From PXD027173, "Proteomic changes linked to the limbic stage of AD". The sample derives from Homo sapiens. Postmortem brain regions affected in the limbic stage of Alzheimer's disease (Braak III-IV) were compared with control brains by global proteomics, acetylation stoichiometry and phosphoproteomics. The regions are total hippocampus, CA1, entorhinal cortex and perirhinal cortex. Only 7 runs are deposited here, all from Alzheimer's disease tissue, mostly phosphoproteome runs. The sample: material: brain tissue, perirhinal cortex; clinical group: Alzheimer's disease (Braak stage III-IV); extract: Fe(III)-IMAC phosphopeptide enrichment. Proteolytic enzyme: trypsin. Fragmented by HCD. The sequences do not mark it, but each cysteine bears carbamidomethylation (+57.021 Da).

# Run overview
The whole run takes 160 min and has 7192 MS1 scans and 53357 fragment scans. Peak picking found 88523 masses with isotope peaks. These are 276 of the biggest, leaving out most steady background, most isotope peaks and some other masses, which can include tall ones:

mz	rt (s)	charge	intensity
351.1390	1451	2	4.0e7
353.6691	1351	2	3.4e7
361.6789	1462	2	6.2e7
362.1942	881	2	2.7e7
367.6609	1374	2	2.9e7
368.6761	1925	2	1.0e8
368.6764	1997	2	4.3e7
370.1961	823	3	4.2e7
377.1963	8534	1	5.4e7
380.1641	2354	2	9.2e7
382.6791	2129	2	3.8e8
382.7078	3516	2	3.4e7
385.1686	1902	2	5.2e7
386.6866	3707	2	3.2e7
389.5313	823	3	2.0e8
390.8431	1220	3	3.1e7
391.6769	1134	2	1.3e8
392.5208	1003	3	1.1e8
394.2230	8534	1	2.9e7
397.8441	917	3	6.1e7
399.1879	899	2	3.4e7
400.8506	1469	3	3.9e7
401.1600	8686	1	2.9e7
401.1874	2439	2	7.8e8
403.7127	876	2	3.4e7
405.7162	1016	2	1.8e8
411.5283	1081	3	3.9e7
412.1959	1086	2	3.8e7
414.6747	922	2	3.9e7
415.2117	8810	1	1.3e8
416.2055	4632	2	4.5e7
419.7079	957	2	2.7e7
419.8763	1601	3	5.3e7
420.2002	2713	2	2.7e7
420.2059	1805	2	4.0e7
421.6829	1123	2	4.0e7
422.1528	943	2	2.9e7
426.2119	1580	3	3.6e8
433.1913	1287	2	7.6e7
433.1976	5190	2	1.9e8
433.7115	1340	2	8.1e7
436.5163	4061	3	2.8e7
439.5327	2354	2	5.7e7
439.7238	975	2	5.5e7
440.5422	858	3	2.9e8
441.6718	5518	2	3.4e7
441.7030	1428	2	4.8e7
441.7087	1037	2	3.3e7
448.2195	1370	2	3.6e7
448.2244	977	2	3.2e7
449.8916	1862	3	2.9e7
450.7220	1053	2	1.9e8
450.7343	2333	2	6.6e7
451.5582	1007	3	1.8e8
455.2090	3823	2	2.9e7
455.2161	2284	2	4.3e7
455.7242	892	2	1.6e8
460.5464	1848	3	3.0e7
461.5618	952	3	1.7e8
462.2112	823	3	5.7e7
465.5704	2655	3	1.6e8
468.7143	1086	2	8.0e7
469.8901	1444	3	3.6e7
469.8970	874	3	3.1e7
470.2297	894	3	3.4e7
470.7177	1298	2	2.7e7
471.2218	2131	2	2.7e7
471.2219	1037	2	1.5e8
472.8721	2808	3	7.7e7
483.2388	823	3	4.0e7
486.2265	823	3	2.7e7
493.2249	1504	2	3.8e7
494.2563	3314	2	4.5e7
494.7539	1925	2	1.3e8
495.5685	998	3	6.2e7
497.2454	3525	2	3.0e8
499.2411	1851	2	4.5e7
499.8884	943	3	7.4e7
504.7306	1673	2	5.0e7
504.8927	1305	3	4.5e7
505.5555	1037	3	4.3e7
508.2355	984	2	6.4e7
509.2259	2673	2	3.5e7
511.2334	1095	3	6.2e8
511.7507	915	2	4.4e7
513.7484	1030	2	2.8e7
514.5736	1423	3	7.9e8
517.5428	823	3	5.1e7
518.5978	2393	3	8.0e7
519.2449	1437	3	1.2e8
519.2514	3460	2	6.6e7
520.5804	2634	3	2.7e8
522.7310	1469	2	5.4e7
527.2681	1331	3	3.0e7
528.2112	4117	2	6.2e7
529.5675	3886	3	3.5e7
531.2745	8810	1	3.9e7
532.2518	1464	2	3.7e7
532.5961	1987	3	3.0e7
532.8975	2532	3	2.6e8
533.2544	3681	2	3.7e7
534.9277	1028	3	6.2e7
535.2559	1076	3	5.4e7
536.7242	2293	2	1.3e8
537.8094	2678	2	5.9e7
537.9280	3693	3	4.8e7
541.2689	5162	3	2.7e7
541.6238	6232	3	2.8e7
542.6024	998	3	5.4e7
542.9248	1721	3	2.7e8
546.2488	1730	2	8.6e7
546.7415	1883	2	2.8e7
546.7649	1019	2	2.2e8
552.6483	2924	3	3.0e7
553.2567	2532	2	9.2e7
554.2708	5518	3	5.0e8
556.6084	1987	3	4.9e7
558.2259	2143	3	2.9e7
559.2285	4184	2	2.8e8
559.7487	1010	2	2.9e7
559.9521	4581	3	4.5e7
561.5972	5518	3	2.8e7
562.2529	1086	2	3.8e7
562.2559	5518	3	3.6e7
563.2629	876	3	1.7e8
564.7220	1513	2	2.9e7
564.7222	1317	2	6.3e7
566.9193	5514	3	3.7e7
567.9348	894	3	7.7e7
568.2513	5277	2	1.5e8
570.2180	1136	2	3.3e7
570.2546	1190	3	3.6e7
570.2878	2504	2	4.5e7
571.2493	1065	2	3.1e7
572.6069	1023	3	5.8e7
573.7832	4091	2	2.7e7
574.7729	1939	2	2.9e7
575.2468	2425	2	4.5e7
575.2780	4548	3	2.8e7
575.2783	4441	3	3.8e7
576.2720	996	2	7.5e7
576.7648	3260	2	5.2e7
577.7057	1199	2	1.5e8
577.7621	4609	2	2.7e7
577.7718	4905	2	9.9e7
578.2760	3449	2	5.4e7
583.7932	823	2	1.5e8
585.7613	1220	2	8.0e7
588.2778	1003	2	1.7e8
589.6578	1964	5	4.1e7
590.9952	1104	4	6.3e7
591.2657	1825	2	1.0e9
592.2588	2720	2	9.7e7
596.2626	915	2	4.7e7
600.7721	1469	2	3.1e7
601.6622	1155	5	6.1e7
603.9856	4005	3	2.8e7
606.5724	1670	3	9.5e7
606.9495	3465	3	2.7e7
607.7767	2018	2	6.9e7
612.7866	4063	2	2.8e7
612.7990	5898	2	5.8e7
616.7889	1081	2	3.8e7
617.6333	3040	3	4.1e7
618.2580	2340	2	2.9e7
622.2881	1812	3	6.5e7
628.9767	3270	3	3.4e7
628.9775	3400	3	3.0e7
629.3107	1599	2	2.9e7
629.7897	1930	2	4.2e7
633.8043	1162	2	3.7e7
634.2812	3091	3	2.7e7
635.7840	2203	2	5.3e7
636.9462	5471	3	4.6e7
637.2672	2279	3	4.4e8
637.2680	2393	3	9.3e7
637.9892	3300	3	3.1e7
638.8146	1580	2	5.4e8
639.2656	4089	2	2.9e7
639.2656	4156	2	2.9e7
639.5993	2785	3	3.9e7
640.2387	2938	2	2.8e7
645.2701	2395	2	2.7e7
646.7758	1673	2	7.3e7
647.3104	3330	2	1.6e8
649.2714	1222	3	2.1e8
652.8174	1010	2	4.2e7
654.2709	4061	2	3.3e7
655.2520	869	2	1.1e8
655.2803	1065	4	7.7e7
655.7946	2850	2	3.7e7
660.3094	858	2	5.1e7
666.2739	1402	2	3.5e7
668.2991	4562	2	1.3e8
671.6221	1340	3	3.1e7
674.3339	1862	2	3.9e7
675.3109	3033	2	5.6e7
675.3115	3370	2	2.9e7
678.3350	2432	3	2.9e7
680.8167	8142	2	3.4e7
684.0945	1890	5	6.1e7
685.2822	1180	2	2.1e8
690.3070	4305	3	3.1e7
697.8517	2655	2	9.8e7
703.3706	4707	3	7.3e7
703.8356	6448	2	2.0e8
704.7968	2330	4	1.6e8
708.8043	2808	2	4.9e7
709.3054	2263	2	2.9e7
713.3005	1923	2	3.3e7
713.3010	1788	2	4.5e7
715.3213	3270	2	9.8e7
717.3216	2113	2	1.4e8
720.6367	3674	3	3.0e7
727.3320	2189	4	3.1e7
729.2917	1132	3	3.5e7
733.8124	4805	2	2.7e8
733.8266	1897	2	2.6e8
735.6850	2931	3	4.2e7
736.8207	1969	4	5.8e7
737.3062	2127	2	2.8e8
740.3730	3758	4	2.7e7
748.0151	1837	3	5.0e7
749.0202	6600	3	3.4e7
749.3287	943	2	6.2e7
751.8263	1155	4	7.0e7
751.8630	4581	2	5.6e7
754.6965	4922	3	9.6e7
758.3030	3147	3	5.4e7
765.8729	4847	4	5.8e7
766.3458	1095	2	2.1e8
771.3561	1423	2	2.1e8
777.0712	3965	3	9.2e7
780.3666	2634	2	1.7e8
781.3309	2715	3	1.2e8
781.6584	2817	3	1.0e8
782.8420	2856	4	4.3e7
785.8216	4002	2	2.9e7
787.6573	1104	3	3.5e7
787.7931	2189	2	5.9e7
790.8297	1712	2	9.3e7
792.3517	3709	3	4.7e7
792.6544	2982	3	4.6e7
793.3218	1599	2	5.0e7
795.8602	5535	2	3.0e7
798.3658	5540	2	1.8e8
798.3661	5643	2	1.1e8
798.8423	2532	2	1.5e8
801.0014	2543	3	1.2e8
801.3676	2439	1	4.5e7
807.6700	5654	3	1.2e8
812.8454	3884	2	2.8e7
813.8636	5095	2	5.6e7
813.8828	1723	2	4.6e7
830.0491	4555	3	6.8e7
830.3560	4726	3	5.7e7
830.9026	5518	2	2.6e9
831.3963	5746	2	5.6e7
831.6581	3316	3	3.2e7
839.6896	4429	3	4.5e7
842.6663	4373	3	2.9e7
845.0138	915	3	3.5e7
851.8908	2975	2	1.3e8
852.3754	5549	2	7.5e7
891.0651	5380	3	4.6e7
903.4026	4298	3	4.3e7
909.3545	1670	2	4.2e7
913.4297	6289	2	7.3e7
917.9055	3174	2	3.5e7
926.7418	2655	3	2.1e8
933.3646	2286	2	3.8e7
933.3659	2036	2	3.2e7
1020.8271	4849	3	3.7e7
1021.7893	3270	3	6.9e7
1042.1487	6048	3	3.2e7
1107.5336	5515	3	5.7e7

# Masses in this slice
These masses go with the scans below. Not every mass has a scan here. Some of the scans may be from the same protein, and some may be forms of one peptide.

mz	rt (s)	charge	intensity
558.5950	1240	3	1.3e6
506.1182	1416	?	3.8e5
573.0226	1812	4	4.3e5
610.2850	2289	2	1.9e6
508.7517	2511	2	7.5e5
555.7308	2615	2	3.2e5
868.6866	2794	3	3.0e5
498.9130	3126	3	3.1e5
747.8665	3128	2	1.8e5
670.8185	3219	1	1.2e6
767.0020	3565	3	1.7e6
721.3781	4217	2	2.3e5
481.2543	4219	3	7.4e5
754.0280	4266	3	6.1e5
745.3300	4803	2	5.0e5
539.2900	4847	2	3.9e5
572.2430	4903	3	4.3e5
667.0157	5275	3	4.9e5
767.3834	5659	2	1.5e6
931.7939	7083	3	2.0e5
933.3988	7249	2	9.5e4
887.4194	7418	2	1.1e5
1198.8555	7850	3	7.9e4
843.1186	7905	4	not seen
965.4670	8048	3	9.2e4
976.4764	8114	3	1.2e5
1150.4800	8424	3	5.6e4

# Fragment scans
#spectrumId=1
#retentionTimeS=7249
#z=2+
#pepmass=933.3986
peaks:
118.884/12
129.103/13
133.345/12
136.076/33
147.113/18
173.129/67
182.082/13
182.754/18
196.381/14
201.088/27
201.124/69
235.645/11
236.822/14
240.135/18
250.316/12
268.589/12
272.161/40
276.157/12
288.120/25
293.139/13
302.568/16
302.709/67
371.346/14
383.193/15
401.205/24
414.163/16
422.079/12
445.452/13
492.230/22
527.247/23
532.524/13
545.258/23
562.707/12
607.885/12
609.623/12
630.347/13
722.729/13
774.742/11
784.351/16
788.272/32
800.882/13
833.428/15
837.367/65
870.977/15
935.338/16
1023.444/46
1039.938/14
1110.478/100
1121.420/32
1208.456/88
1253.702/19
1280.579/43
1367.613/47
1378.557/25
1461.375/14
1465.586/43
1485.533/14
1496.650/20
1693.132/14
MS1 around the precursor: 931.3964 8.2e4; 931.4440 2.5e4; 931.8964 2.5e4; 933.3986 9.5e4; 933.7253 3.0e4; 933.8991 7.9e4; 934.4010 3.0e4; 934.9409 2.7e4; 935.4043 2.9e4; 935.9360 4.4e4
Annotated peaks:
y(1)	147.11
y(2)	276.16
y(4)	492.23
y(6)	788.27
y(7)	935.34
y(8)	1121.42
y(9)	1208.46
y(11)	1378.56
y(12)	1465.59
b(2)	201.12
b(3)	272.16
b(4)	401.21
b(6)	545.26
y(1)-H2O	129.10
y(7)-H3PO4	837.37
y(8)-H3PO4	1023.44
y(9)-H3PO4	1110.48
y(11)-H3PO4	1280.58
y(12)-H3PO4	1367.61
y(13)-H3PO4	1496.65
y(14)-H3PO4++	784.35
b(4)-H2O	383.19
b(6)-H2O	527.25
a(2)	173.13
AE internal	201.09
AES internal	288.12
Peptide matches: {"SLAESGLSWFS(+79.97)ESEEK": "90%", "SLAESGLSWFSES(+79.97)EEK": "5%"}

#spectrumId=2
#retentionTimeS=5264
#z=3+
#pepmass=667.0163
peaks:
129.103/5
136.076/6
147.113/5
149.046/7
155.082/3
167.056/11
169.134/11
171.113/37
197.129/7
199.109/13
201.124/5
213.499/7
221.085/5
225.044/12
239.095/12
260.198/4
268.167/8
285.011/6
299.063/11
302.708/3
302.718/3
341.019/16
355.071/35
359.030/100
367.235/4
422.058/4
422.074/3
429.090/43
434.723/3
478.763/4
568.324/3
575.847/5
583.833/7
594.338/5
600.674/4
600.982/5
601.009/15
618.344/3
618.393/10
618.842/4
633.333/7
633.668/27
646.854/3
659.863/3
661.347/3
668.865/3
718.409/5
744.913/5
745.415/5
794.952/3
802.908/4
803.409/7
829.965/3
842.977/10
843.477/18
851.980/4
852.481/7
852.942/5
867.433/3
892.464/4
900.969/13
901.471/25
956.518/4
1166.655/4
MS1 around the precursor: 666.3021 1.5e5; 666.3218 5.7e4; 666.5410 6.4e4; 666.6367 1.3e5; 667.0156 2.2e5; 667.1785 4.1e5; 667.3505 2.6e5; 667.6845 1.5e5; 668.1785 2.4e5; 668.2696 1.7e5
Annotated peaks:
y(1)	147.11
y(2)	260.20
y(7)	718.41
y(9)	956.52
y(9)++	478.76
y(11)	1166.66
y(11)++	583.83
y(15)++	802.91
y(17)++	900.97
y(17)+++	600.98
y(18)+++	633.33
b(2)	199.11
y(1)-H2O	129.10
y(4)-NH3++	201.12
y(12)-H3PO4++	618.34
y(13)-H3PO4++	668.87
y(17)-H3PO4++	851.98
y(17)-NH3++	892.46
a(2)	171.11
a(3)	268.17
p-NH3+++	661.35
PVAV internal	367.24
y(12)-H3PO4++ M+1	618.84
y(15)++ M+1	803.41
y(17)-H3PO4++ M+1	852.48
y(17)++ M+1	901.47
Peptide matches: {"TPPVAVTS(+79.97)PITHTAQSALK": "98%"}

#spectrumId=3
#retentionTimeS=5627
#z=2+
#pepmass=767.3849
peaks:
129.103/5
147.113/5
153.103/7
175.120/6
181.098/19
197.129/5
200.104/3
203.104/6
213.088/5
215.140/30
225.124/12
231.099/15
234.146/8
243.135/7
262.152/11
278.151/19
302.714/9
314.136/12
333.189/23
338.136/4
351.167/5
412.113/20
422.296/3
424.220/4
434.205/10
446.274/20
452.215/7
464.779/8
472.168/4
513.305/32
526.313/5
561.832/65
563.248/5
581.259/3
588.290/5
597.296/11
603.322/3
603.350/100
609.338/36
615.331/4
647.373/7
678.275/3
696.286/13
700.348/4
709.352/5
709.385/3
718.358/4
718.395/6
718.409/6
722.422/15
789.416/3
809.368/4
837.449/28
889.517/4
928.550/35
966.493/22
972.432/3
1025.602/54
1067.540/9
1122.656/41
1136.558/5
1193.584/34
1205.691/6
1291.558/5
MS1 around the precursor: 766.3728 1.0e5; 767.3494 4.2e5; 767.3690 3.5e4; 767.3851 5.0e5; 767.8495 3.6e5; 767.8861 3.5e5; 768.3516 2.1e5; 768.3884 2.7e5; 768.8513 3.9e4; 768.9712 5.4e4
Annotated peaks:
y(1)	147.11
y(2)	234.15
y(6)	647.37
y(7)	718.41
y(9)	928.55
y(9)++	464.78
y(10)	1025.60
y(10)++	513.31
y(11)	1122.66
y(11)++	561.83
b(2)	231.10
b(3)	412.11
y(1)-H2O	129.10
y(12)-H3PO4	1205.69
y(12)-H3PO4++	603.35
b(2)-H2O	213.09
b(3)-H3PO4	314.14
b(8)-H3PO4	789.42
a(2)	203.10
p-H3PO4++	718.40
Peptide matches: {"TET(+79.97)PPPLASLNVSK": "99%"}

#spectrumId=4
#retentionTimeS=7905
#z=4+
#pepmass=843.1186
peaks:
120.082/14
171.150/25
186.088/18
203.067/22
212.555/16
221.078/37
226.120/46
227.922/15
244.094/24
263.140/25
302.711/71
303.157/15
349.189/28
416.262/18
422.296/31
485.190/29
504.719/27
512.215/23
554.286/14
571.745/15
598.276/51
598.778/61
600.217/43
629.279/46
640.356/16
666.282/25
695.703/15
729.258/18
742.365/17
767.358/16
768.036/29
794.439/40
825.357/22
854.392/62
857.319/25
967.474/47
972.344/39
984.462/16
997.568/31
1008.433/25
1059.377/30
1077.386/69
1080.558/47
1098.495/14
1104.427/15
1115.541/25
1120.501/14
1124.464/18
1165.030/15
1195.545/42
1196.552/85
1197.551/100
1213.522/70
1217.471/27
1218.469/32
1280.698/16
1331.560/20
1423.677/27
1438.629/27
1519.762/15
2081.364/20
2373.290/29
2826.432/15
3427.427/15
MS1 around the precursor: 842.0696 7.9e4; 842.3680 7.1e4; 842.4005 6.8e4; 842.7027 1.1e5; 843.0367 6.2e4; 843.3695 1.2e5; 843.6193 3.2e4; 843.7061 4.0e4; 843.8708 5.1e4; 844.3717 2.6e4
Annotated peaks:
y(2)	221.08
y(10)	1077.39
b(8)	825.36
b(12)	1213.52
b(14)	1438.63
y(2)-H2O	203.07
y(10)-H2O	1059.38
b(4)-H3PO4	349.19
b(11)-H2O	1124.46
b(12)-H3PO4	1115.54
Peptide matches: {"APPT(+79.97)PPPSTDTAPQPDSSLEILPEEEDEGADS": "45%", "APPTPPPS(+79.97)TDTAPQPDSSLEILPEEEDEGADS": "10%"}

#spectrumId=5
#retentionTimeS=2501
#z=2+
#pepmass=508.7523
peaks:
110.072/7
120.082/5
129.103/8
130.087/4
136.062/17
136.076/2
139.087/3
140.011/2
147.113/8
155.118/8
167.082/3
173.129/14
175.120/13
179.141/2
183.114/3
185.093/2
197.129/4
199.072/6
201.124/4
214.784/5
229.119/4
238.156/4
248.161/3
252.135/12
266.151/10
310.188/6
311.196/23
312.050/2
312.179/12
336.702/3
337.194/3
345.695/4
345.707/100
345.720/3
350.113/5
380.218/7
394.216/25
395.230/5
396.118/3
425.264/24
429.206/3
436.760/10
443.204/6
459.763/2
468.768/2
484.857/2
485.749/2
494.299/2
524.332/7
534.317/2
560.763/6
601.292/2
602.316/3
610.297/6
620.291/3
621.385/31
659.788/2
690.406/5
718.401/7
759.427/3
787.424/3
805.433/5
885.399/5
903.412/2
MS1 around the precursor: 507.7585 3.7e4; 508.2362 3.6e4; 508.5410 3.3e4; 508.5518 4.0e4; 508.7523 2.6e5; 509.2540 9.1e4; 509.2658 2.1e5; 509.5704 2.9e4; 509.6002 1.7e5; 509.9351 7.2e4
Annotated peaks: -
Peptide matches: unassigned

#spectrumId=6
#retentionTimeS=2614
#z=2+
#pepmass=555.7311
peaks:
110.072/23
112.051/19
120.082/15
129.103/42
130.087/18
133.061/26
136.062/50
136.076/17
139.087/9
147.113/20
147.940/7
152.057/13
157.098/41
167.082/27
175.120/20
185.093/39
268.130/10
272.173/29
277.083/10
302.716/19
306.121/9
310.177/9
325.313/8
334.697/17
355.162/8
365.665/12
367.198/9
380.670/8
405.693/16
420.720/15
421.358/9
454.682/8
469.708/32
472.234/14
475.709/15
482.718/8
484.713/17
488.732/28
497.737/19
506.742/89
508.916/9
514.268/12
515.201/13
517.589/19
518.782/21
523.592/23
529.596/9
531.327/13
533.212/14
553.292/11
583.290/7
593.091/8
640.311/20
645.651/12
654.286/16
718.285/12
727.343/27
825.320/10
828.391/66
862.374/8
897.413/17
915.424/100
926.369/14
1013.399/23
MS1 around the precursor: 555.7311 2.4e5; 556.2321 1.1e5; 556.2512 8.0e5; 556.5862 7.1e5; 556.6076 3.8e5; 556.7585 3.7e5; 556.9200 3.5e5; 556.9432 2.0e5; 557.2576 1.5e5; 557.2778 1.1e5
Annotated peaks:
y(1)	147.11
y(2)	310.18
y(3)	367.20
y(4)	514.27
y(7)	825.32
y(8)	926.37
y(9)	1013.40
b(2)	185.09
y(1)-H2O	129.10
y(1)-NH3	130.09
y(5)-H3PO4	583.29
y(6)-H3PO4	640.31
y(7)-H3PO4	727.34
y(8)-H3PO4	828.39
y(8)-H2O++	454.68
y(9)-H3PO4	915.42
b(2)-H2O	167.08
b(3)-H2O	268.13
b(4)-H2O	355.16
a(2)	157.10
p-H3PO4++	506.74
immonium F	120.08
immonium Y	136.08
Peptide matches: {"PSTSGS(+79.97)FGYK": "95%"}

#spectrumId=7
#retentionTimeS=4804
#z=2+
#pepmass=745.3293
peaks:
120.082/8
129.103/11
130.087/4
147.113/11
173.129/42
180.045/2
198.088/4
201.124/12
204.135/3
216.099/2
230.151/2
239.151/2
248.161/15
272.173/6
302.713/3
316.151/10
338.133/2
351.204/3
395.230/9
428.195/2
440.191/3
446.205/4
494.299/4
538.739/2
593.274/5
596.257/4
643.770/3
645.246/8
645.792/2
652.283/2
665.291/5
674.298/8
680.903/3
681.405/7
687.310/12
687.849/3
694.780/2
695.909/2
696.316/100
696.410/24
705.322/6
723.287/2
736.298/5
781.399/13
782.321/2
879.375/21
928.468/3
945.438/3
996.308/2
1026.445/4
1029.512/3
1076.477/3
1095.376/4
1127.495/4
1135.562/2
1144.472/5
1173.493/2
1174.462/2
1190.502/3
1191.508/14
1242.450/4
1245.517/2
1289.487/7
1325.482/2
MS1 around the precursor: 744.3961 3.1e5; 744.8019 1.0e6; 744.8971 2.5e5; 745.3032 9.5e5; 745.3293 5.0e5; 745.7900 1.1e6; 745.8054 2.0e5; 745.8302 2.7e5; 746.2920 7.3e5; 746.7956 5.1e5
Annotated peaks:
y(2)	272.17
y(6)	782.32
y(7)	879.38
y(7)++	440.19
y(8)	1026.45
y(9)	1127.50
b(3)	216.10
y(7)-H3PO4	781.40
y(8)-H3PO4	928.47
y(9)-H3PO4	1029.51
b(3)-H2O	198.09
b(5)-H2O	446.21
b(6)-H2O	593.27
immonium F	120.08
Peptide matches: {"GSAFTFPSQQS(+79.97)PR": "90%", "GSAFTFPS(+79.97)QQSPR": "5%"}

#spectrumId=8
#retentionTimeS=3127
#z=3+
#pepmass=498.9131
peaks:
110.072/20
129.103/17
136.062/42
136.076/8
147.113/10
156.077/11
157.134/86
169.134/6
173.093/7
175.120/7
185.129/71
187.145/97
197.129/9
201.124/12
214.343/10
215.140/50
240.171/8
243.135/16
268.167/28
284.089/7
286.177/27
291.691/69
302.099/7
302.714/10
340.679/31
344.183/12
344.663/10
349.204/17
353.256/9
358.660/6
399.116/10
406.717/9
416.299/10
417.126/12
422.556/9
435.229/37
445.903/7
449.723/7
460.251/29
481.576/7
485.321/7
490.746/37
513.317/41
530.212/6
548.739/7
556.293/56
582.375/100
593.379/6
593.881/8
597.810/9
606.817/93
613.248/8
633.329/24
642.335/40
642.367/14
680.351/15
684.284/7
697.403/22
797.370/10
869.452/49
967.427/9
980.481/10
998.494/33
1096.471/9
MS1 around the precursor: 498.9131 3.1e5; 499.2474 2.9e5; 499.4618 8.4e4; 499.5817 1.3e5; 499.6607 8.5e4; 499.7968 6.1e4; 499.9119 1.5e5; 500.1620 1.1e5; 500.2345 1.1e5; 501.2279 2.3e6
Annotated peaks:
y(1)	147.11
y(3)	416.30
y(5)	680.35
y(5)++	340.68
y(8)	967.43
y(9)	1096.47
y(9)++	548.74
b(2)	185.13
b(3)	286.18
y(1)-H2O	129.10
y(4)-H3PO4	485.32
y(5)-H3PO4	582.38
y(5)-H3PO4++	291.69
y(6)-H3PO4	697.40
y(6)-H3PO4++	349.20
y(7)-H3PO4++	406.72
y(8)-H3PO4	869.45
y(8)-H3PO4++	435.23
y(9)-H3PO4	998.49
y(10)-H3PO4++	556.29
y(11)-H3PO4++	606.82
y(12)-H3PO4++	642.34
b(3)-H2O	268.17
b(8)-H2O	797.37
a(2)	157.13
AT internal	173.09
TL-CO internal	187.15
TL-H2O internal	197.13
TL internal	215.14
LE internal	243.14
EGD-H2O internal	284.09
EGD internal	302.10
TLE internal	344.18
EGDD internal	417.13
Peptide matches: {"LATLEGDDPS(+79.97)LRK": "99%"}

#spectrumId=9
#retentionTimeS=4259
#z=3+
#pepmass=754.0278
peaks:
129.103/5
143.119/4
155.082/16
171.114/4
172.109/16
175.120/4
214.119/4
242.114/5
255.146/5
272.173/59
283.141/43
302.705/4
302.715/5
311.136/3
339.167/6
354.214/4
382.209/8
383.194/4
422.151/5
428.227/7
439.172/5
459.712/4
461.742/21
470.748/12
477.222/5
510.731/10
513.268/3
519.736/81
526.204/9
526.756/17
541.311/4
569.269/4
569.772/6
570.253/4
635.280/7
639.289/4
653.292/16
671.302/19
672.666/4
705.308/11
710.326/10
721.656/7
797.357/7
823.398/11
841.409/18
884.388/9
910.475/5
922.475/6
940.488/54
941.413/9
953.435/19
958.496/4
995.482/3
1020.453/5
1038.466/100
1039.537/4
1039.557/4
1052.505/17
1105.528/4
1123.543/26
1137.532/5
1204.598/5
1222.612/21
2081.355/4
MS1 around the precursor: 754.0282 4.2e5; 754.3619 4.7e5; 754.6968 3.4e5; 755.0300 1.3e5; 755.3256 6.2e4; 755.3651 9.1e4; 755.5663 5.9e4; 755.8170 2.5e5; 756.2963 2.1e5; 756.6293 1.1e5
Annotated peaks:
y(1)	175.12
y(2)	272.17
y(3)	439.17
y(4)	526.20
y(5)	639.29
y(6)	710.33
y(7)	797.36
y(8)	884.39
y(9)	941.41
y(10)	1038.47
y(10)++	519.74
y(11)	1137.53
y(11)++	569.27
b(2)	171.11
b(10)	841.41
b(12)	995.48
b(13)	1123.54
b(14)	1222.61
y(2)-NH3	255.15
y(4)-H3PO4	428.23
y(5)-H3PO4	541.31
y(10)-H3PO4	940.49
y(10)-H2O	1020.45
y(10)-H3PO4++	470.75
y(10)-H2O++	510.73
y(11)-H3PO4	1039.56
y(13)-NH3++	653.29
b(10)-H2O	823.40
b(13)-H2O	1105.53
b(14)-H2O	1204.60
a(2)	143.12
PG internal	155.08
GPS internal	242.11
PGQ internal	283.14
PGPS internal	339.17
PGQV internal	382.21
PGSSAL internal	513.27
y(11)++ M+1	569.77
Peptide matches: {"VAPGPSSGSTPGQVPGSSALSS(+79.97)PR": "98%"}

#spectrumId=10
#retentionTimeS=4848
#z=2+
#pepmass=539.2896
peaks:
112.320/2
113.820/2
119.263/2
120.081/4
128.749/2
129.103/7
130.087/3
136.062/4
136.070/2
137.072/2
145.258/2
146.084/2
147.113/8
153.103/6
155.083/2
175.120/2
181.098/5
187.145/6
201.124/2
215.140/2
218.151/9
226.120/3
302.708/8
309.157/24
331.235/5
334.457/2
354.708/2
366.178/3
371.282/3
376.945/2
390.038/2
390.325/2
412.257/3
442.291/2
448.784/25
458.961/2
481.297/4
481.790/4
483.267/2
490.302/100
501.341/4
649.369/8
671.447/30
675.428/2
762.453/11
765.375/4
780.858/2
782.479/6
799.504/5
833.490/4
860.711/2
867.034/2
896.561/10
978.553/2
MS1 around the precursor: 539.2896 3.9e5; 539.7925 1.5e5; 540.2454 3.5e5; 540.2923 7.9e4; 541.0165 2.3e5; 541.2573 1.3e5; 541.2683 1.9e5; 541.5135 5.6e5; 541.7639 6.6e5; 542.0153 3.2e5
Annotated peaks:
y(1)	147.11
y(2)	218.15
y(3)	331.24
y(5)	501.34
y(7)	671.45
y(8)	799.50
y(9)	896.56
y(9)++	448.78
y(1)-H2O	129.10
y(1)-NH3	130.09
y(2)-NH3	201.12
y(8)-NH3	782.48
b(2)-H3PO4	181.10
b(3)-H3PO4	309.16
b(4)-H3PO4	366.18
b(7)-H3PO4	649.37
b(8)-H3PO4	762.45
b(9)-H3PO4	833.49
p-H3PO4++	490.30
PQ internal	226.12
Peptide matches: {"T(+79.97)PQGIGLLAK": "99%"}

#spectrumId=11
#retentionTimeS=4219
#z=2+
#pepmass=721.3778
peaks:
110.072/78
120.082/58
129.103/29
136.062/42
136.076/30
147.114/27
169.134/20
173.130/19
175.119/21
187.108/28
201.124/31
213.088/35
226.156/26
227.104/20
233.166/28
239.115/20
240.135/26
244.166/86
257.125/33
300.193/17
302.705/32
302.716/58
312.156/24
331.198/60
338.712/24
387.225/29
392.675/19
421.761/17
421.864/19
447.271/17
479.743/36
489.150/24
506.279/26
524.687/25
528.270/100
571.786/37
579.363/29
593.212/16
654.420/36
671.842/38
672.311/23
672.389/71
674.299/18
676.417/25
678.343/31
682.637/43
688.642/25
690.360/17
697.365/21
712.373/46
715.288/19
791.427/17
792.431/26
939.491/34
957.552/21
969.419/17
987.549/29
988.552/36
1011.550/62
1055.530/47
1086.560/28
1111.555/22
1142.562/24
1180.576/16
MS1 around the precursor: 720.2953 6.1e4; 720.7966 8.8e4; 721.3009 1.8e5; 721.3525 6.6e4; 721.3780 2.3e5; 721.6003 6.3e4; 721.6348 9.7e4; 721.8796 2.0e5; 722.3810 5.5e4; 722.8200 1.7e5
Annotated peaks:
y(1)	147.11
y(2)	244.17
y(3)	331.20
y(6)	654.42
y(8)++	479.74
y(9)	1055.53
y(9)++	528.27
y(10)	1142.56
y(10)++	571.79
y(12)++	671.84
b(2)	187.11
b(3)	300.19
b(4)	387.23
b(10)	1111.56
y(1)-H2O	129.10
y(2)-H2O	226.16
y(9)-H3PO4	957.55
b(7)-H3PO4	690.36
b(11)-H2O	1180.58
p-H3PO4++	672.39
p-H2O++	712.37
SL-CO internal	173.13
SL internal	201.12
SPHS(+79.97) internal	489.15
immonium H	110.07
Peptide matches: {"VSLSPHS(+79.97)PLLSPK": "99%"}

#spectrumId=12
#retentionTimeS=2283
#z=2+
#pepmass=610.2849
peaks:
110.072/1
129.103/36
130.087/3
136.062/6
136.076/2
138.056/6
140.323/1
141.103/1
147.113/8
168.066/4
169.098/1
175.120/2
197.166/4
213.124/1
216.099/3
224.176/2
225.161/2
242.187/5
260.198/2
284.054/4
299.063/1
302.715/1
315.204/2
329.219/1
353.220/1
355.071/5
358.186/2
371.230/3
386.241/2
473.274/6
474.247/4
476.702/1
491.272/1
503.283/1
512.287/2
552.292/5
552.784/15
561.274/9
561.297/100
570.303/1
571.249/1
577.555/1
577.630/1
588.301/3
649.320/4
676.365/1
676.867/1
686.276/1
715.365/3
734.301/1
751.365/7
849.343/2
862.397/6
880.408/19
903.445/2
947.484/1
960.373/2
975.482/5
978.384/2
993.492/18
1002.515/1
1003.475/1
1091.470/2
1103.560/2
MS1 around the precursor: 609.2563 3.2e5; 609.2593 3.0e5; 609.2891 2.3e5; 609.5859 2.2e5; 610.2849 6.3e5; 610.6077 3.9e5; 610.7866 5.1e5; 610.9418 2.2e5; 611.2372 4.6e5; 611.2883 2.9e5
Annotated peaks:
y(1)	147.11
y(2)	260.20
y(5)	571.25
y(6)	686.28
y(7)	849.34
y(8)	978.38
y(9)	1091.47
b(2)	242.19
b(3)	371.23
b(5)	649.32
b(8)	960.37
y(1)-H2O	129.10
y(1)-NH3	130.09
y(3)-H3PO4	329.22
y(4)-H3PO4	386.24
y(5)-H3PO4	473.27
y(6)-H3PO4	588.30
y(7)-H3PO4	751.37
y(8)-H3PO4	880.41
y(9)-H3PO4	993.49
b(2)-H2O	224.18
b(2)-NH3	225.16
b(3)-H2O	353.22
b(8)-H3PO4	862.40
b(9)-H3PO4	975.48
p-H3PO4++	561.30
immonium Y	136.08
Peptide matches: {"KLEYDSGS(+79.97)LK": "85%", "KLEYDS(+79.97)GSLK": "15%"}

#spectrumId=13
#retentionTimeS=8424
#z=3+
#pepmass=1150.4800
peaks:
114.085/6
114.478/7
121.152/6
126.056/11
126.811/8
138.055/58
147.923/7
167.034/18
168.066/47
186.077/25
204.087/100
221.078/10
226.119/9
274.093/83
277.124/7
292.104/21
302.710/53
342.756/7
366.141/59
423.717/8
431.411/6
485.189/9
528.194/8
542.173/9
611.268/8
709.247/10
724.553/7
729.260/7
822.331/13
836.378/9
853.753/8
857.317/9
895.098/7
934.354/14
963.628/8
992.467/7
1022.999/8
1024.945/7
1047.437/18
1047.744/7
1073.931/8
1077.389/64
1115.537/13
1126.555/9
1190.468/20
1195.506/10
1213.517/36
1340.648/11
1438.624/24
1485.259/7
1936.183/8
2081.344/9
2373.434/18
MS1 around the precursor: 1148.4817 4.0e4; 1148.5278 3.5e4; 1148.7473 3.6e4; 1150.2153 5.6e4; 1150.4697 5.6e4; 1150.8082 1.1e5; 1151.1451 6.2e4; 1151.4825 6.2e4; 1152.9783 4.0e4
Annotated peaks:
y(2)	221.08
y(10)	1077.39
y(11)	1190.47
b(12)	1213.52
b(14)	1438.62
b(12)-H3PO4	1115.54
b(12)-H2O	1195.51
b(14)-H3PO4	1340.65
Peptide matches: {"APPT(+79.97)PPPSTDTAPQPDSS(+79.97)LEILPEEEDEGADS": "10%", "APPT(+79.97)PPPSTDTAPQPDS(+79.97)SLEILPEEEDEGADS": "10%", "APPTPPPS(+79.97)TDTAPQPDSS(+79.97)LEILPEEEDEGADS": "10%", "APPTPPPS(+79.97)TDTAPQPDS(+79.97)SLEILPEEEDEGADS": "10%"}

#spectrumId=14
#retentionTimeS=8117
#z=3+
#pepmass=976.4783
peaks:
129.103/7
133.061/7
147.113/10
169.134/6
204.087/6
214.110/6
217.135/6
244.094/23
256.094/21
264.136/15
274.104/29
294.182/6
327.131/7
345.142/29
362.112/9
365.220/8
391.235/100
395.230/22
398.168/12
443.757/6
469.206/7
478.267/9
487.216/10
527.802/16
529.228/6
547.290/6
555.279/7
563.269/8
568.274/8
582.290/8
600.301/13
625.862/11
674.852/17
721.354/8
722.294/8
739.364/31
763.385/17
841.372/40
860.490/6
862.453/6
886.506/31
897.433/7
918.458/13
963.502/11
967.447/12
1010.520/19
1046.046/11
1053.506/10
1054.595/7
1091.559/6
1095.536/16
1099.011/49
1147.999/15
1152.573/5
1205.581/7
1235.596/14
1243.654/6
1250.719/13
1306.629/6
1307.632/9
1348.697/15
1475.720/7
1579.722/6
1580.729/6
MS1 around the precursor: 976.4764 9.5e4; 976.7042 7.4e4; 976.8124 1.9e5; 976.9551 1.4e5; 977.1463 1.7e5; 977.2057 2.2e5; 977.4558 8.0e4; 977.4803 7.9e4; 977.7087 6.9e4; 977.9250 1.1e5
Annotated peaks:
y(1)	147.11
y(2)	294.18
y(3)	391.24
y(7)++	395.23
y(8)	886.51
y(8)++	443.76
y(9)	1053.51
y(10)	1152.57
y(12)	1348.70
y(12)++	674.85
b(3)	274.10
b(4)	345.14
b(6)	529.23
b(8)	739.36
b(14)	1306.63
b(17)	1579.72
y(1)-H2O	129.10
y(9)-H3PO4++	478.27
y(10)-H3PO4	1054.60
y(10)-H3PO4++	527.80
y(10)-NH3++	568.27
y(12)-H3PO4	1250.72
y(12)-H3PO4++	625.86
y(21)-H3PO4++	1046.05
b(3)-H2O	256.09
b(4)-H2O	327.13
b(8)-H2O	721.35
GAD internal	244.09
S(+79.97)PP internal	362.11
PIPG internal	365.22
b(14) M+1	1307.63
b(17) M+1	1580.73
Peptide matches: {"DSAAPSPIPGADNLSADPVVS(+79.97)PPTSIPFK": "90%"}

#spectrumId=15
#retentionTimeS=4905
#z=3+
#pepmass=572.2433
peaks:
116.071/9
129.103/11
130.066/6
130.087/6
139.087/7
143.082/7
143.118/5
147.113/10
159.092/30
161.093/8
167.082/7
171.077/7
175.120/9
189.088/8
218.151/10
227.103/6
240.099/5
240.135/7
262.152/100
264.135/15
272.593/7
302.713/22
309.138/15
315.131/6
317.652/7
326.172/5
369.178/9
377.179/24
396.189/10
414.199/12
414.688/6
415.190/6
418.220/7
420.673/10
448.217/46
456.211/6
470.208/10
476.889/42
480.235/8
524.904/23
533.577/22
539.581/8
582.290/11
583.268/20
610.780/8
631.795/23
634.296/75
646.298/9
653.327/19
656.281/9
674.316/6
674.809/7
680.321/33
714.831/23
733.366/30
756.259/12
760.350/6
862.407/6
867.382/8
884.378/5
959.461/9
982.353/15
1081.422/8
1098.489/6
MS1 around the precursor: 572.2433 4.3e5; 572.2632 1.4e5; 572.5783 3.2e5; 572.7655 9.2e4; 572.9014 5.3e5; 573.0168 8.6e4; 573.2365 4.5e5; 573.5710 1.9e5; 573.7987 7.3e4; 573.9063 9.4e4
Annotated peaks:
y(1)	175.12
y(7)	982.35
y(8)	1081.42
b(5)	634.30
b(5)++	317.65
b(6)	733.37
y(7)-H3PO4	884.38
b(5)-NH3++	309.14
p-H3PO4+++	539.58
Peptide matches: {"RNPHEVQPS(+79.97)Y(+79.97)ATR": "50%", "RNPHEVQPS(+79.97)YAT(+79.97)R": "20%", "RNPHEVQPSY(+79.97)AT(+79.97)R": "10%"}

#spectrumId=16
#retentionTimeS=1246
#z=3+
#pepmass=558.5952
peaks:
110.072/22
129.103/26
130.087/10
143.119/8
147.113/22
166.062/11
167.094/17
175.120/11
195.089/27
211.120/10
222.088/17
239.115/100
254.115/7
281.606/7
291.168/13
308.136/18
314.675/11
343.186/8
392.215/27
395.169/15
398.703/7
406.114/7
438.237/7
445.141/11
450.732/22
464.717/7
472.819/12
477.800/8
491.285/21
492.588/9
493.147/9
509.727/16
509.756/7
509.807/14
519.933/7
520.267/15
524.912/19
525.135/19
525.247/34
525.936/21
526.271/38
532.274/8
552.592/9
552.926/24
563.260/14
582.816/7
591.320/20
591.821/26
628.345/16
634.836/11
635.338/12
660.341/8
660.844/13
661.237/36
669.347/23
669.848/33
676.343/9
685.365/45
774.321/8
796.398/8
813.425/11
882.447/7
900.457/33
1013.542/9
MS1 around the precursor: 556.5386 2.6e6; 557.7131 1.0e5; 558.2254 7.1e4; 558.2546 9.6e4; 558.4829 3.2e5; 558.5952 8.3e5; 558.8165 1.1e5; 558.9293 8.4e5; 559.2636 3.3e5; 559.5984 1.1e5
Annotated peaks:
y(1)	147.11
y(3)	291.17
y(4)	392.22
y(5)	491.29
y(6)	628.35
y(6)++	314.68
y(7)	685.37
y(7)++	343.19
y(8)	813.43
y(9)	900.46
y(9)++	450.73
y(10)	1013.54
y(12)++	591.32
y(13)++	634.84
y(15)+++	524.91
b(2)	239.12
b(3)	406.11
b(4)	493.15
b(6)	661.24
b(7)	774.32
y(1)-H2O	129.10
y(1)-NH3	130.09
y(8)-NH3	796.40
y(8)-NH3++	398.70
y(9)-H2O	882.45
y(14)-H3PO4++	669.35
b(3)-H3PO4	308.14
b(4)-H3PO4	395.17
b(6)-H3PO4	563.26
b(7)-H3PO4	676.34
a(2)	211.12
p-H3PO4+++	525.94
p-H2O+++	552.59
GH-CO internal	167.09
GH internal	195.09
immonium H	110.07
y(15)+++ M+1	525.25
p-H3PO4+++ M+1	526.27
y(12)++ M+1	591.82
y(13)++ M+1	635.34
y(14)-H3PO4++ M+1	669.85
Peptide matches: {"THS(+79.97)SPALSQGHVTGSK": "95%"}

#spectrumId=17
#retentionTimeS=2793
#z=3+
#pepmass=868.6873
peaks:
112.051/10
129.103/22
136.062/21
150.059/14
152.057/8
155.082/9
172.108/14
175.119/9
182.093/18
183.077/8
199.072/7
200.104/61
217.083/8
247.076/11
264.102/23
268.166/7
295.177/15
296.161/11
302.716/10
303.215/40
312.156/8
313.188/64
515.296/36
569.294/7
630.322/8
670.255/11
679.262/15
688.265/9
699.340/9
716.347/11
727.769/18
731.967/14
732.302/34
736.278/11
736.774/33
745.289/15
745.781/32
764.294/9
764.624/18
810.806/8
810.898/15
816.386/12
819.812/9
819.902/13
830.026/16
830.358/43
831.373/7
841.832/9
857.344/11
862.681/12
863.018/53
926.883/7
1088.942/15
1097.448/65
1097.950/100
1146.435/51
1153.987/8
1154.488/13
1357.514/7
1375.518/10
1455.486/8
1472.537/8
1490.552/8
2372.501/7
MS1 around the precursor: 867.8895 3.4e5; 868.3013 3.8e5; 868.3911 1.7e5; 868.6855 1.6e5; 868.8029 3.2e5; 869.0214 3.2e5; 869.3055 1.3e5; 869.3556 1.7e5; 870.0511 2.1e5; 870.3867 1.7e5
Annotated peaks:
y(1)	175.12
y(2)	303.22
y(4)	515.30
y(5)	630.32
y(7)	816.39
y(20)++	1146.44
y(20)+++	764.62
b(2)	200.10
b(3)	313.19
y(15)-H3PO4++	841.83
y(17)-H3PO4++	926.88
y(20)-H3PO4++	1097.45
y(21)-H3PO4++	1153.99
b(2)-H2O	182.09
b(2)-NH3	183.08
b(3)-H2O	295.18
b(3)-NH3	296.16
b(14)-NH3++	764.29
a(2)	172.11
p-H2O+++	862.68
p-NH3+++	863.02
y(20)-H3PO4++ M+1	1097.95
y(21)-H3PO4++ M+1	1154.49
Peptide matches: {"QAIPEDAVHEDS(+79.97)GDEDGEDPDKR": "90%"}

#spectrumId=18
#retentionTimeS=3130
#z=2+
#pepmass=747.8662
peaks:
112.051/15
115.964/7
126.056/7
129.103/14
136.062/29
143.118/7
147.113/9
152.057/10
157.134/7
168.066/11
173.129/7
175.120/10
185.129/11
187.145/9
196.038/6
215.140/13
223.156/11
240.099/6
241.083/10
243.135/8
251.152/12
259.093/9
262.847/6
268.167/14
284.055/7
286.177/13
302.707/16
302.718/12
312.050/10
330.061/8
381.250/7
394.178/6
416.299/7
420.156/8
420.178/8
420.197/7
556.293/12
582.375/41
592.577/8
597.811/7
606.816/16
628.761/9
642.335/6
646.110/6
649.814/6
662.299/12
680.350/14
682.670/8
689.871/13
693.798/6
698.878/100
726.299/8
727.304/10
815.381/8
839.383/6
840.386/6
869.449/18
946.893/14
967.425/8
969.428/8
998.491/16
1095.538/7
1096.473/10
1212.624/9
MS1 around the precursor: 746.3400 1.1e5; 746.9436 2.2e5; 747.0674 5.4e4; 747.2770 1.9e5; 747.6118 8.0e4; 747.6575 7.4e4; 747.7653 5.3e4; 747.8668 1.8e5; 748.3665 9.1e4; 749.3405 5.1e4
Same neutral mass as scan 8, at another charge and at about the same time. Recurring here: that scan's b(2), b(3), y(1), y(3), y(5), y(8) and y(9).
Annotated peaks:
y(1)	147.11
y(3)	416.30
y(5)	680.35
y(8)	967.43
y(9)	1096.47
b(2)	185.13
b(3)	286.18
b(8)	815.38
y(1)-H2O	129.10
y(5)-H3PO4	582.38
y(8)-H3PO4	869.45
y(9)-H3PO4	998.49
y(10)-H3PO4++	556.29
y(11)-H3PO4	1212.62
y(11)-H3PO4++	606.82
y(12)-H3PO4++	642.34
b(3)-H2O	268.17
b(4)-H2O	381.25
a(2)	157.13
p-H3PO4++	698.88
TL-CO internal	187.15
TL internal	215.14
LE internal	243.14
Peptide matches: {"LATLEGDDPS(+79.97)LRK": "99%"}

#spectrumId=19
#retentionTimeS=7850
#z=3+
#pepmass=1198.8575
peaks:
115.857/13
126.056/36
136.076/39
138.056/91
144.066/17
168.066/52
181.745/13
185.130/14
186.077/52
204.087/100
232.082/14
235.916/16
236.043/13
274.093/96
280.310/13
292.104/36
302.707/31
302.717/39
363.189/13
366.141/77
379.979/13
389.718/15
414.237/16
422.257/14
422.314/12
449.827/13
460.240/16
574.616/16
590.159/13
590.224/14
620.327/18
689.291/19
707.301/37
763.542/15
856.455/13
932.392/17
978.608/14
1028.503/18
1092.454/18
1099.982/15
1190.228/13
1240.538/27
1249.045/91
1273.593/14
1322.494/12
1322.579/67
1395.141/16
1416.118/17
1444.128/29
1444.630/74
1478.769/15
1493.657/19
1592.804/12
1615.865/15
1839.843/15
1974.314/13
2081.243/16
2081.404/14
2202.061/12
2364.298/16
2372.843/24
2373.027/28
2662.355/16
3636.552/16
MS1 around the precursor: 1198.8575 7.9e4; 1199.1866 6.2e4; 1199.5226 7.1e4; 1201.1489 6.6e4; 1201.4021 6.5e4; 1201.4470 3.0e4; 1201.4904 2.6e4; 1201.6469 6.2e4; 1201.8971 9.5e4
Annotated peaks:
y(3)	363.19
y(6)	620.33
y(8)	856.46
y(10)	1028.50
y(20)++	1099.98
y(23)++	1249.05
y(24)++	1322.58
y(26)++	1444.13
y(27)++	1493.66
b(7)	707.30
y(18)-NH3	1839.84
y(23)-NH3++	1240.54
b(6)-H2O	590.22
b(7)-H2O	689.29
b(9)-H2O	932.39
immonium Y	136.08
y(26)++ M+1	1444.63
Peptide matches: {"GSYN(+0.98)GQVGWFPSNY(+79.97)VTEEGDSPLGDHVGSLSEK picked at isotope +1": "45%", "GSYNGQVGWFPSNYVTEEGDS(+79.97)PLGDHVGSLSEK picked at isotope +2": "35%"}

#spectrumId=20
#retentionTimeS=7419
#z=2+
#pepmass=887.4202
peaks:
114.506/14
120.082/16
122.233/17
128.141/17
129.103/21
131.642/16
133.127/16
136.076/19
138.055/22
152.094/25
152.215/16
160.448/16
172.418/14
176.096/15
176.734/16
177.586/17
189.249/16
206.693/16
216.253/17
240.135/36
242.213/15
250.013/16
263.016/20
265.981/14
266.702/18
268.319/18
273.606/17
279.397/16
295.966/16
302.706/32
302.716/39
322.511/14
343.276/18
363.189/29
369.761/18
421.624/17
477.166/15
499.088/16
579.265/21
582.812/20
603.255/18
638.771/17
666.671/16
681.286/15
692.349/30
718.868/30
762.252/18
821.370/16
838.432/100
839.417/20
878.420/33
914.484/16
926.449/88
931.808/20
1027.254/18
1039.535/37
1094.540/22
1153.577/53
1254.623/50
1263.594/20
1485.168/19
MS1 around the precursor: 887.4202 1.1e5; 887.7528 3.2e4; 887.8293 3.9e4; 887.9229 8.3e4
Annotated peaks:
y(3)	363.19
y(5)	579.27
y(6)	692.35
y(7)	839.42
y(8)	926.45
y(9)	1039.54
y(10)	1153.58
y(11)	1254.62
b(2)	240.14
y(1)-H2O	129.10
y(13)-H3PO4++	718.87
b(5)-H2O	603.26
p-H3PO4++	838.43
p-H2O++	878.42
immonium F	120.08
Peptide matches: {"(-17.03)-QKS(+79.97)LTNLSFLTDSEK": "98%"}

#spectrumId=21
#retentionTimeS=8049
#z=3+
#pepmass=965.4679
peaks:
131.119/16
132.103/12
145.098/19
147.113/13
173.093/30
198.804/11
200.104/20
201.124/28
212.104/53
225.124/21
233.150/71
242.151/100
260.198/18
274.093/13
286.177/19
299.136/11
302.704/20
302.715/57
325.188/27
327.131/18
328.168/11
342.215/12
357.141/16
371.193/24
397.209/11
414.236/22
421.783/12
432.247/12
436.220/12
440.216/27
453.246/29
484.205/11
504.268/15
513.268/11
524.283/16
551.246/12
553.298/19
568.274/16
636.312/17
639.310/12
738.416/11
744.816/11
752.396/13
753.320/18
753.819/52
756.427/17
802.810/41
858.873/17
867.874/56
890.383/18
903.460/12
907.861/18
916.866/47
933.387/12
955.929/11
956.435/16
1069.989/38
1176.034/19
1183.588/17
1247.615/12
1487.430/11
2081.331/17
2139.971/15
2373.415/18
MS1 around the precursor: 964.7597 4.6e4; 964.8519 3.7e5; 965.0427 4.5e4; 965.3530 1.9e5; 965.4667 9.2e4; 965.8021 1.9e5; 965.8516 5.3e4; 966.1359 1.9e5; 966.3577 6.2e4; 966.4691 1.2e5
Annotated peaks:
y(1)	132.10
y(2)	233.15
y(4)	432.25
y(7)	756.43
b(2)	242.15
b(3)	371.19
b(5)	513.27
b(8)	903.46
b(16)++	955.93
b(18)++	1069.99
y(3)-H2O	286.18
y(4)-H2O	414.24
y(7)-H2O	738.42
b(2)-NH3	225.12
b(15)-H2O++	890.38
PNL internal	325.19
DPN internal	327.13
LDPN internal	440.22
PNLQ internal	453.25
PNLQA internal	524.28
b(16)++ M+1	956.44
Peptide matches: {"LQEAANYIES(+79.97)PDRETILDPNLQATL": "85%", "LQEAANYIESPDRET(+79.97)ILDPNLQATL": "5%"}

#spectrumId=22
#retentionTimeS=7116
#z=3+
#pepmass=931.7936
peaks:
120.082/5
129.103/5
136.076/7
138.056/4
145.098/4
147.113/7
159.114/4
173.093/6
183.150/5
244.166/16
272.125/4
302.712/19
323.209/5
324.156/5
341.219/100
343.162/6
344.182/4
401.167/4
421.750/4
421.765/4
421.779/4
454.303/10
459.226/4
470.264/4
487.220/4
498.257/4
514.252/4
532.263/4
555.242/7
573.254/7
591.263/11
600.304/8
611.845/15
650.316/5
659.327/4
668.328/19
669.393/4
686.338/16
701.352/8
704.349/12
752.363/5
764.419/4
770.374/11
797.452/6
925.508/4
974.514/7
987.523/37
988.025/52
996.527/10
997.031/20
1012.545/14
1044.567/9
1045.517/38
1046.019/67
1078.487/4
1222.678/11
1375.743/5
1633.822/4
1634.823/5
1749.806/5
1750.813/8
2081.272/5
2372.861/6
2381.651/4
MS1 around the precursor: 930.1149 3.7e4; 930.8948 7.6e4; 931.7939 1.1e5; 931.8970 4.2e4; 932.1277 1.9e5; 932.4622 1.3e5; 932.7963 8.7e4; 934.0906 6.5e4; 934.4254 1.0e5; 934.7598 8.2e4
Annotated peaks:
y(1)	147.11
y(2)	244.17
y(3)	341.22
y(4)	454.30
y(6)	669.39
y(7)	797.45
y(8)	925.51
y(9)	1012.55
y(11)	1222.68
y(11)++	611.85
y(18)++	1045.52
b(2)	173.09
b(6)	591.26
b(7)	704.35
y(1)-H2O	129.10
y(3)-H2O	323.21
y(18)-H3PO4++	996.53
b(4)-H2O	343.16
b(6)-H2O	573.25
b(7)-H2O	686.34
a(2)	145.10
PPE internal	324.16
TEL internal	344.18
PPEY internal	487.22
PPEYL internal	600.30
PPEYLT internal	701.35
immonium Y	136.08
y(18)-H3PO4++ M+1	997.03
y(18)++ M+1	1046.02
Peptide matches: {"ATSTTELPPEYLTS(+79.97)PLSQQSQLPPK": "70%", "ATSTTELPPEYLT(+79.97)SPLSQQSQLPPK": "25%", "ATSTTELPPEY(+79.97)LTSPLSQQSQLPPK": "5%"}

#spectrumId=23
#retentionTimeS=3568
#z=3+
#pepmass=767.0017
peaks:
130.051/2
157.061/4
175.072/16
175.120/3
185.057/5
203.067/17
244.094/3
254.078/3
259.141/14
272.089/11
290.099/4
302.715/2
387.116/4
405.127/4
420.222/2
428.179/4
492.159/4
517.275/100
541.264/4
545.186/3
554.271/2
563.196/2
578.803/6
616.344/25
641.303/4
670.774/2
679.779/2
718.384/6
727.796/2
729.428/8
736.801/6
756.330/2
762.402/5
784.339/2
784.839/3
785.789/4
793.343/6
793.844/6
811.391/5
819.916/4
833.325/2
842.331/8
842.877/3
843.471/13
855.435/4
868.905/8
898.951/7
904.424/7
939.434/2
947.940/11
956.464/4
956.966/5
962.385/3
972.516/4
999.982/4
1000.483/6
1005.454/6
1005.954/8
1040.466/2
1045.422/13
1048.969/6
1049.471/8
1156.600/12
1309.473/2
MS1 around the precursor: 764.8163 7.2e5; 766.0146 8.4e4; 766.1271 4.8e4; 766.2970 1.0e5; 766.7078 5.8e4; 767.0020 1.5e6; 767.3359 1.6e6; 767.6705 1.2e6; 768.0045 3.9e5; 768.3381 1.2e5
Annotated peaks:
y(1)	175.12
y(4)	420.22
y(5)	517.28
y(5)++	259.14
y(6)	616.34
y(7)	729.43
y(8)	843.47
y(9)	972.52
y(11)	1156.60
y(11)++	578.80
y(15)++	811.39
y(16)++	868.91
y(17)++	904.42
y(18)++	947.94
y(19)++	1005.45
y(20)++	1048.97
b(2)	203.07
b(3)	290.10
b(4)	405.13
b(5)	492.16
b(6)	563.20
b(10)	962.39
b(15)++	785.79
b(16)++	842.33
y(15)-H3PO4++	762.40
y(16)-H3PO4++	819.92
y(17)-H3PO4++	855.44
y(18)-H3PO4++	898.95
y(18)-NH3++	939.43
y(19)-H3PO4++	956.46
y(20)-H3PO4++	999.98
y(20)-NH3++	1040.47
b(2)-H2O	185.06
b(3)-H2O	272.09
b(4)-H2O	387.12
b(6)-H2O	545.19
b(11)-H3PO4	1045.42
b(13)-H2O	1309.47
b(14)-H3PO4++	679.78
b(15)-H3PO4++	736.80
b(16)-H3PO4++	793.34
b(16)-H2O++	833.33
b(17)-H3PO4++	842.88
a(2)	175.07
EN internal	244.09
PSEN internal	428.18
PSENL internal	541.26
b(16)-H3PO4++ M+1	793.84
y(19)-H3PO4++ M+1	956.97
y(20)-H3PO4++ M+1	1000.48
y(19)++ M+1	1005.95
y(20)++ M+1	1049.47
Peptide matches: {"DSSDSADGRAT(+79.97)PSENLVPSSAR": "99%"}

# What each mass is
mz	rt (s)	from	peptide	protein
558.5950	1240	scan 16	THS(+79.97)SPALSQGHVTGSK	PSD2
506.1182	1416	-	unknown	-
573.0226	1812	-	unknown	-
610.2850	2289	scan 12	KLEYDSGS(+79.97)LK (site uncertain)	NAV1
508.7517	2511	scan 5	unknown	-
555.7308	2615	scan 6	PSTSGS(+79.97)FGYK	NAV1
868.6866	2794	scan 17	QAIPEDAVHEDS(+79.97)GDEDGEDPDKR	HDAC2
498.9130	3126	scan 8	LATLEGDDPS(+79.97)LRK	PSD2
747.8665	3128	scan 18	LATLEGDDPS(+79.97)LRK	PSD2
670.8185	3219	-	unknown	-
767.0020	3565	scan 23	DSSDSADGRAT(+79.97)PSENLVPSSAR	CPSF7
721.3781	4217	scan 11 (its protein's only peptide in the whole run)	VSLSPHS(+79.97)PLLSPK	NACAD (rests on one peptide)
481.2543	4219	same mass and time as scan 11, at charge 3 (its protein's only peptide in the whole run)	VSLSPHS(+79.97)PLLSPK	NACAD (rests on one peptide)
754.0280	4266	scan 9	VAPGPSSGSTPGQVPGSSALSS(+79.97)PR	NAV1
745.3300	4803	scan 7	GSAFTFPSQQS(+79.97)PR (site uncertain)	KCNQ3
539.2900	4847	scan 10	T(+79.97)PQGIGLLAK	KCNQ3
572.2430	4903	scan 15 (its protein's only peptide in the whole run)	RNPHEVQPS(+79.97)Y(+79.97)ATR (only a guess)	EGLN3, if the peptide is right (rests on one peptide)
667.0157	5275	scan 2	TPPVAVTS(+79.97)PITHTAQSALK	NAV1
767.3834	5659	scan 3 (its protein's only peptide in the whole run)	TET(+79.97)PPPLASLNVSK	LSM12 (rests on one peptide)
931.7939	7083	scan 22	ATSTTELPPEYLTS(+79.97)PLSQQSQLPPK (site uncertain)	HGS
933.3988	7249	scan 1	SLAESGLSWFS(+79.97)ESEEK (site uncertain)	NAV1
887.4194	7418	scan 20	(-17.03)-QKS(+79.97)LTNLSFLTDSEK	NAV1
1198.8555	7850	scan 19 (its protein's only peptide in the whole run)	GSYN(+0.98)GQVGWFPSNY(+79.97)VTEEGDSPLGDHVGSLSEK picked at isotope +1 (modification uncertain)	NCK1 (rests on one peptide)
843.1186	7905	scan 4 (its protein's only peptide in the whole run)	APPT(+79.97)PPPSTDTAPQPDSSLEILPEEEDEGADS (only a guess)	TBC1D17, if the peptide is right (rests on one peptide)
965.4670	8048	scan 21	LQEAANYIES(+79.97)PDRETILDPNLQATL (site uncertain)	NAV1
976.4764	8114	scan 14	DSAAPSPIPGADNLSADPVVS(+79.97)PPTSIPFK	FKBP15
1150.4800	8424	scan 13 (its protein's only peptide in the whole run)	APPT(+79.97)PPPSTDTAPQPDSS(+79.97)LEILPEEEDEGADS (only a guess)	TBC1D17, if the peptide is right (rests on one peptide)

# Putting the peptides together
- Scans 1, 2, 6, 9, 12, 20 and 21: 7 peptides of Neuron navigator 1 (NAV1, Q8NEY1). These scans cover residues 88-102, 464-479, 483-492, 534-552, 599-608, 1361-1384 and 1853-1877 of its 1877 residues.
- Scans 7 and 10: 2 peptides of Potassium voltage-gated channel subfamily KQT member 3 (KCNQ3, O43525). These scans cover residues 81-90 and 588-600 of its 872 residues.
- Scans 8, 16 and 18: 2 peptides of PH and SEC7 domain-containing protein 2 (PSD2, Q9BQI7). These scans cover residues 733-761 of its 771 residues.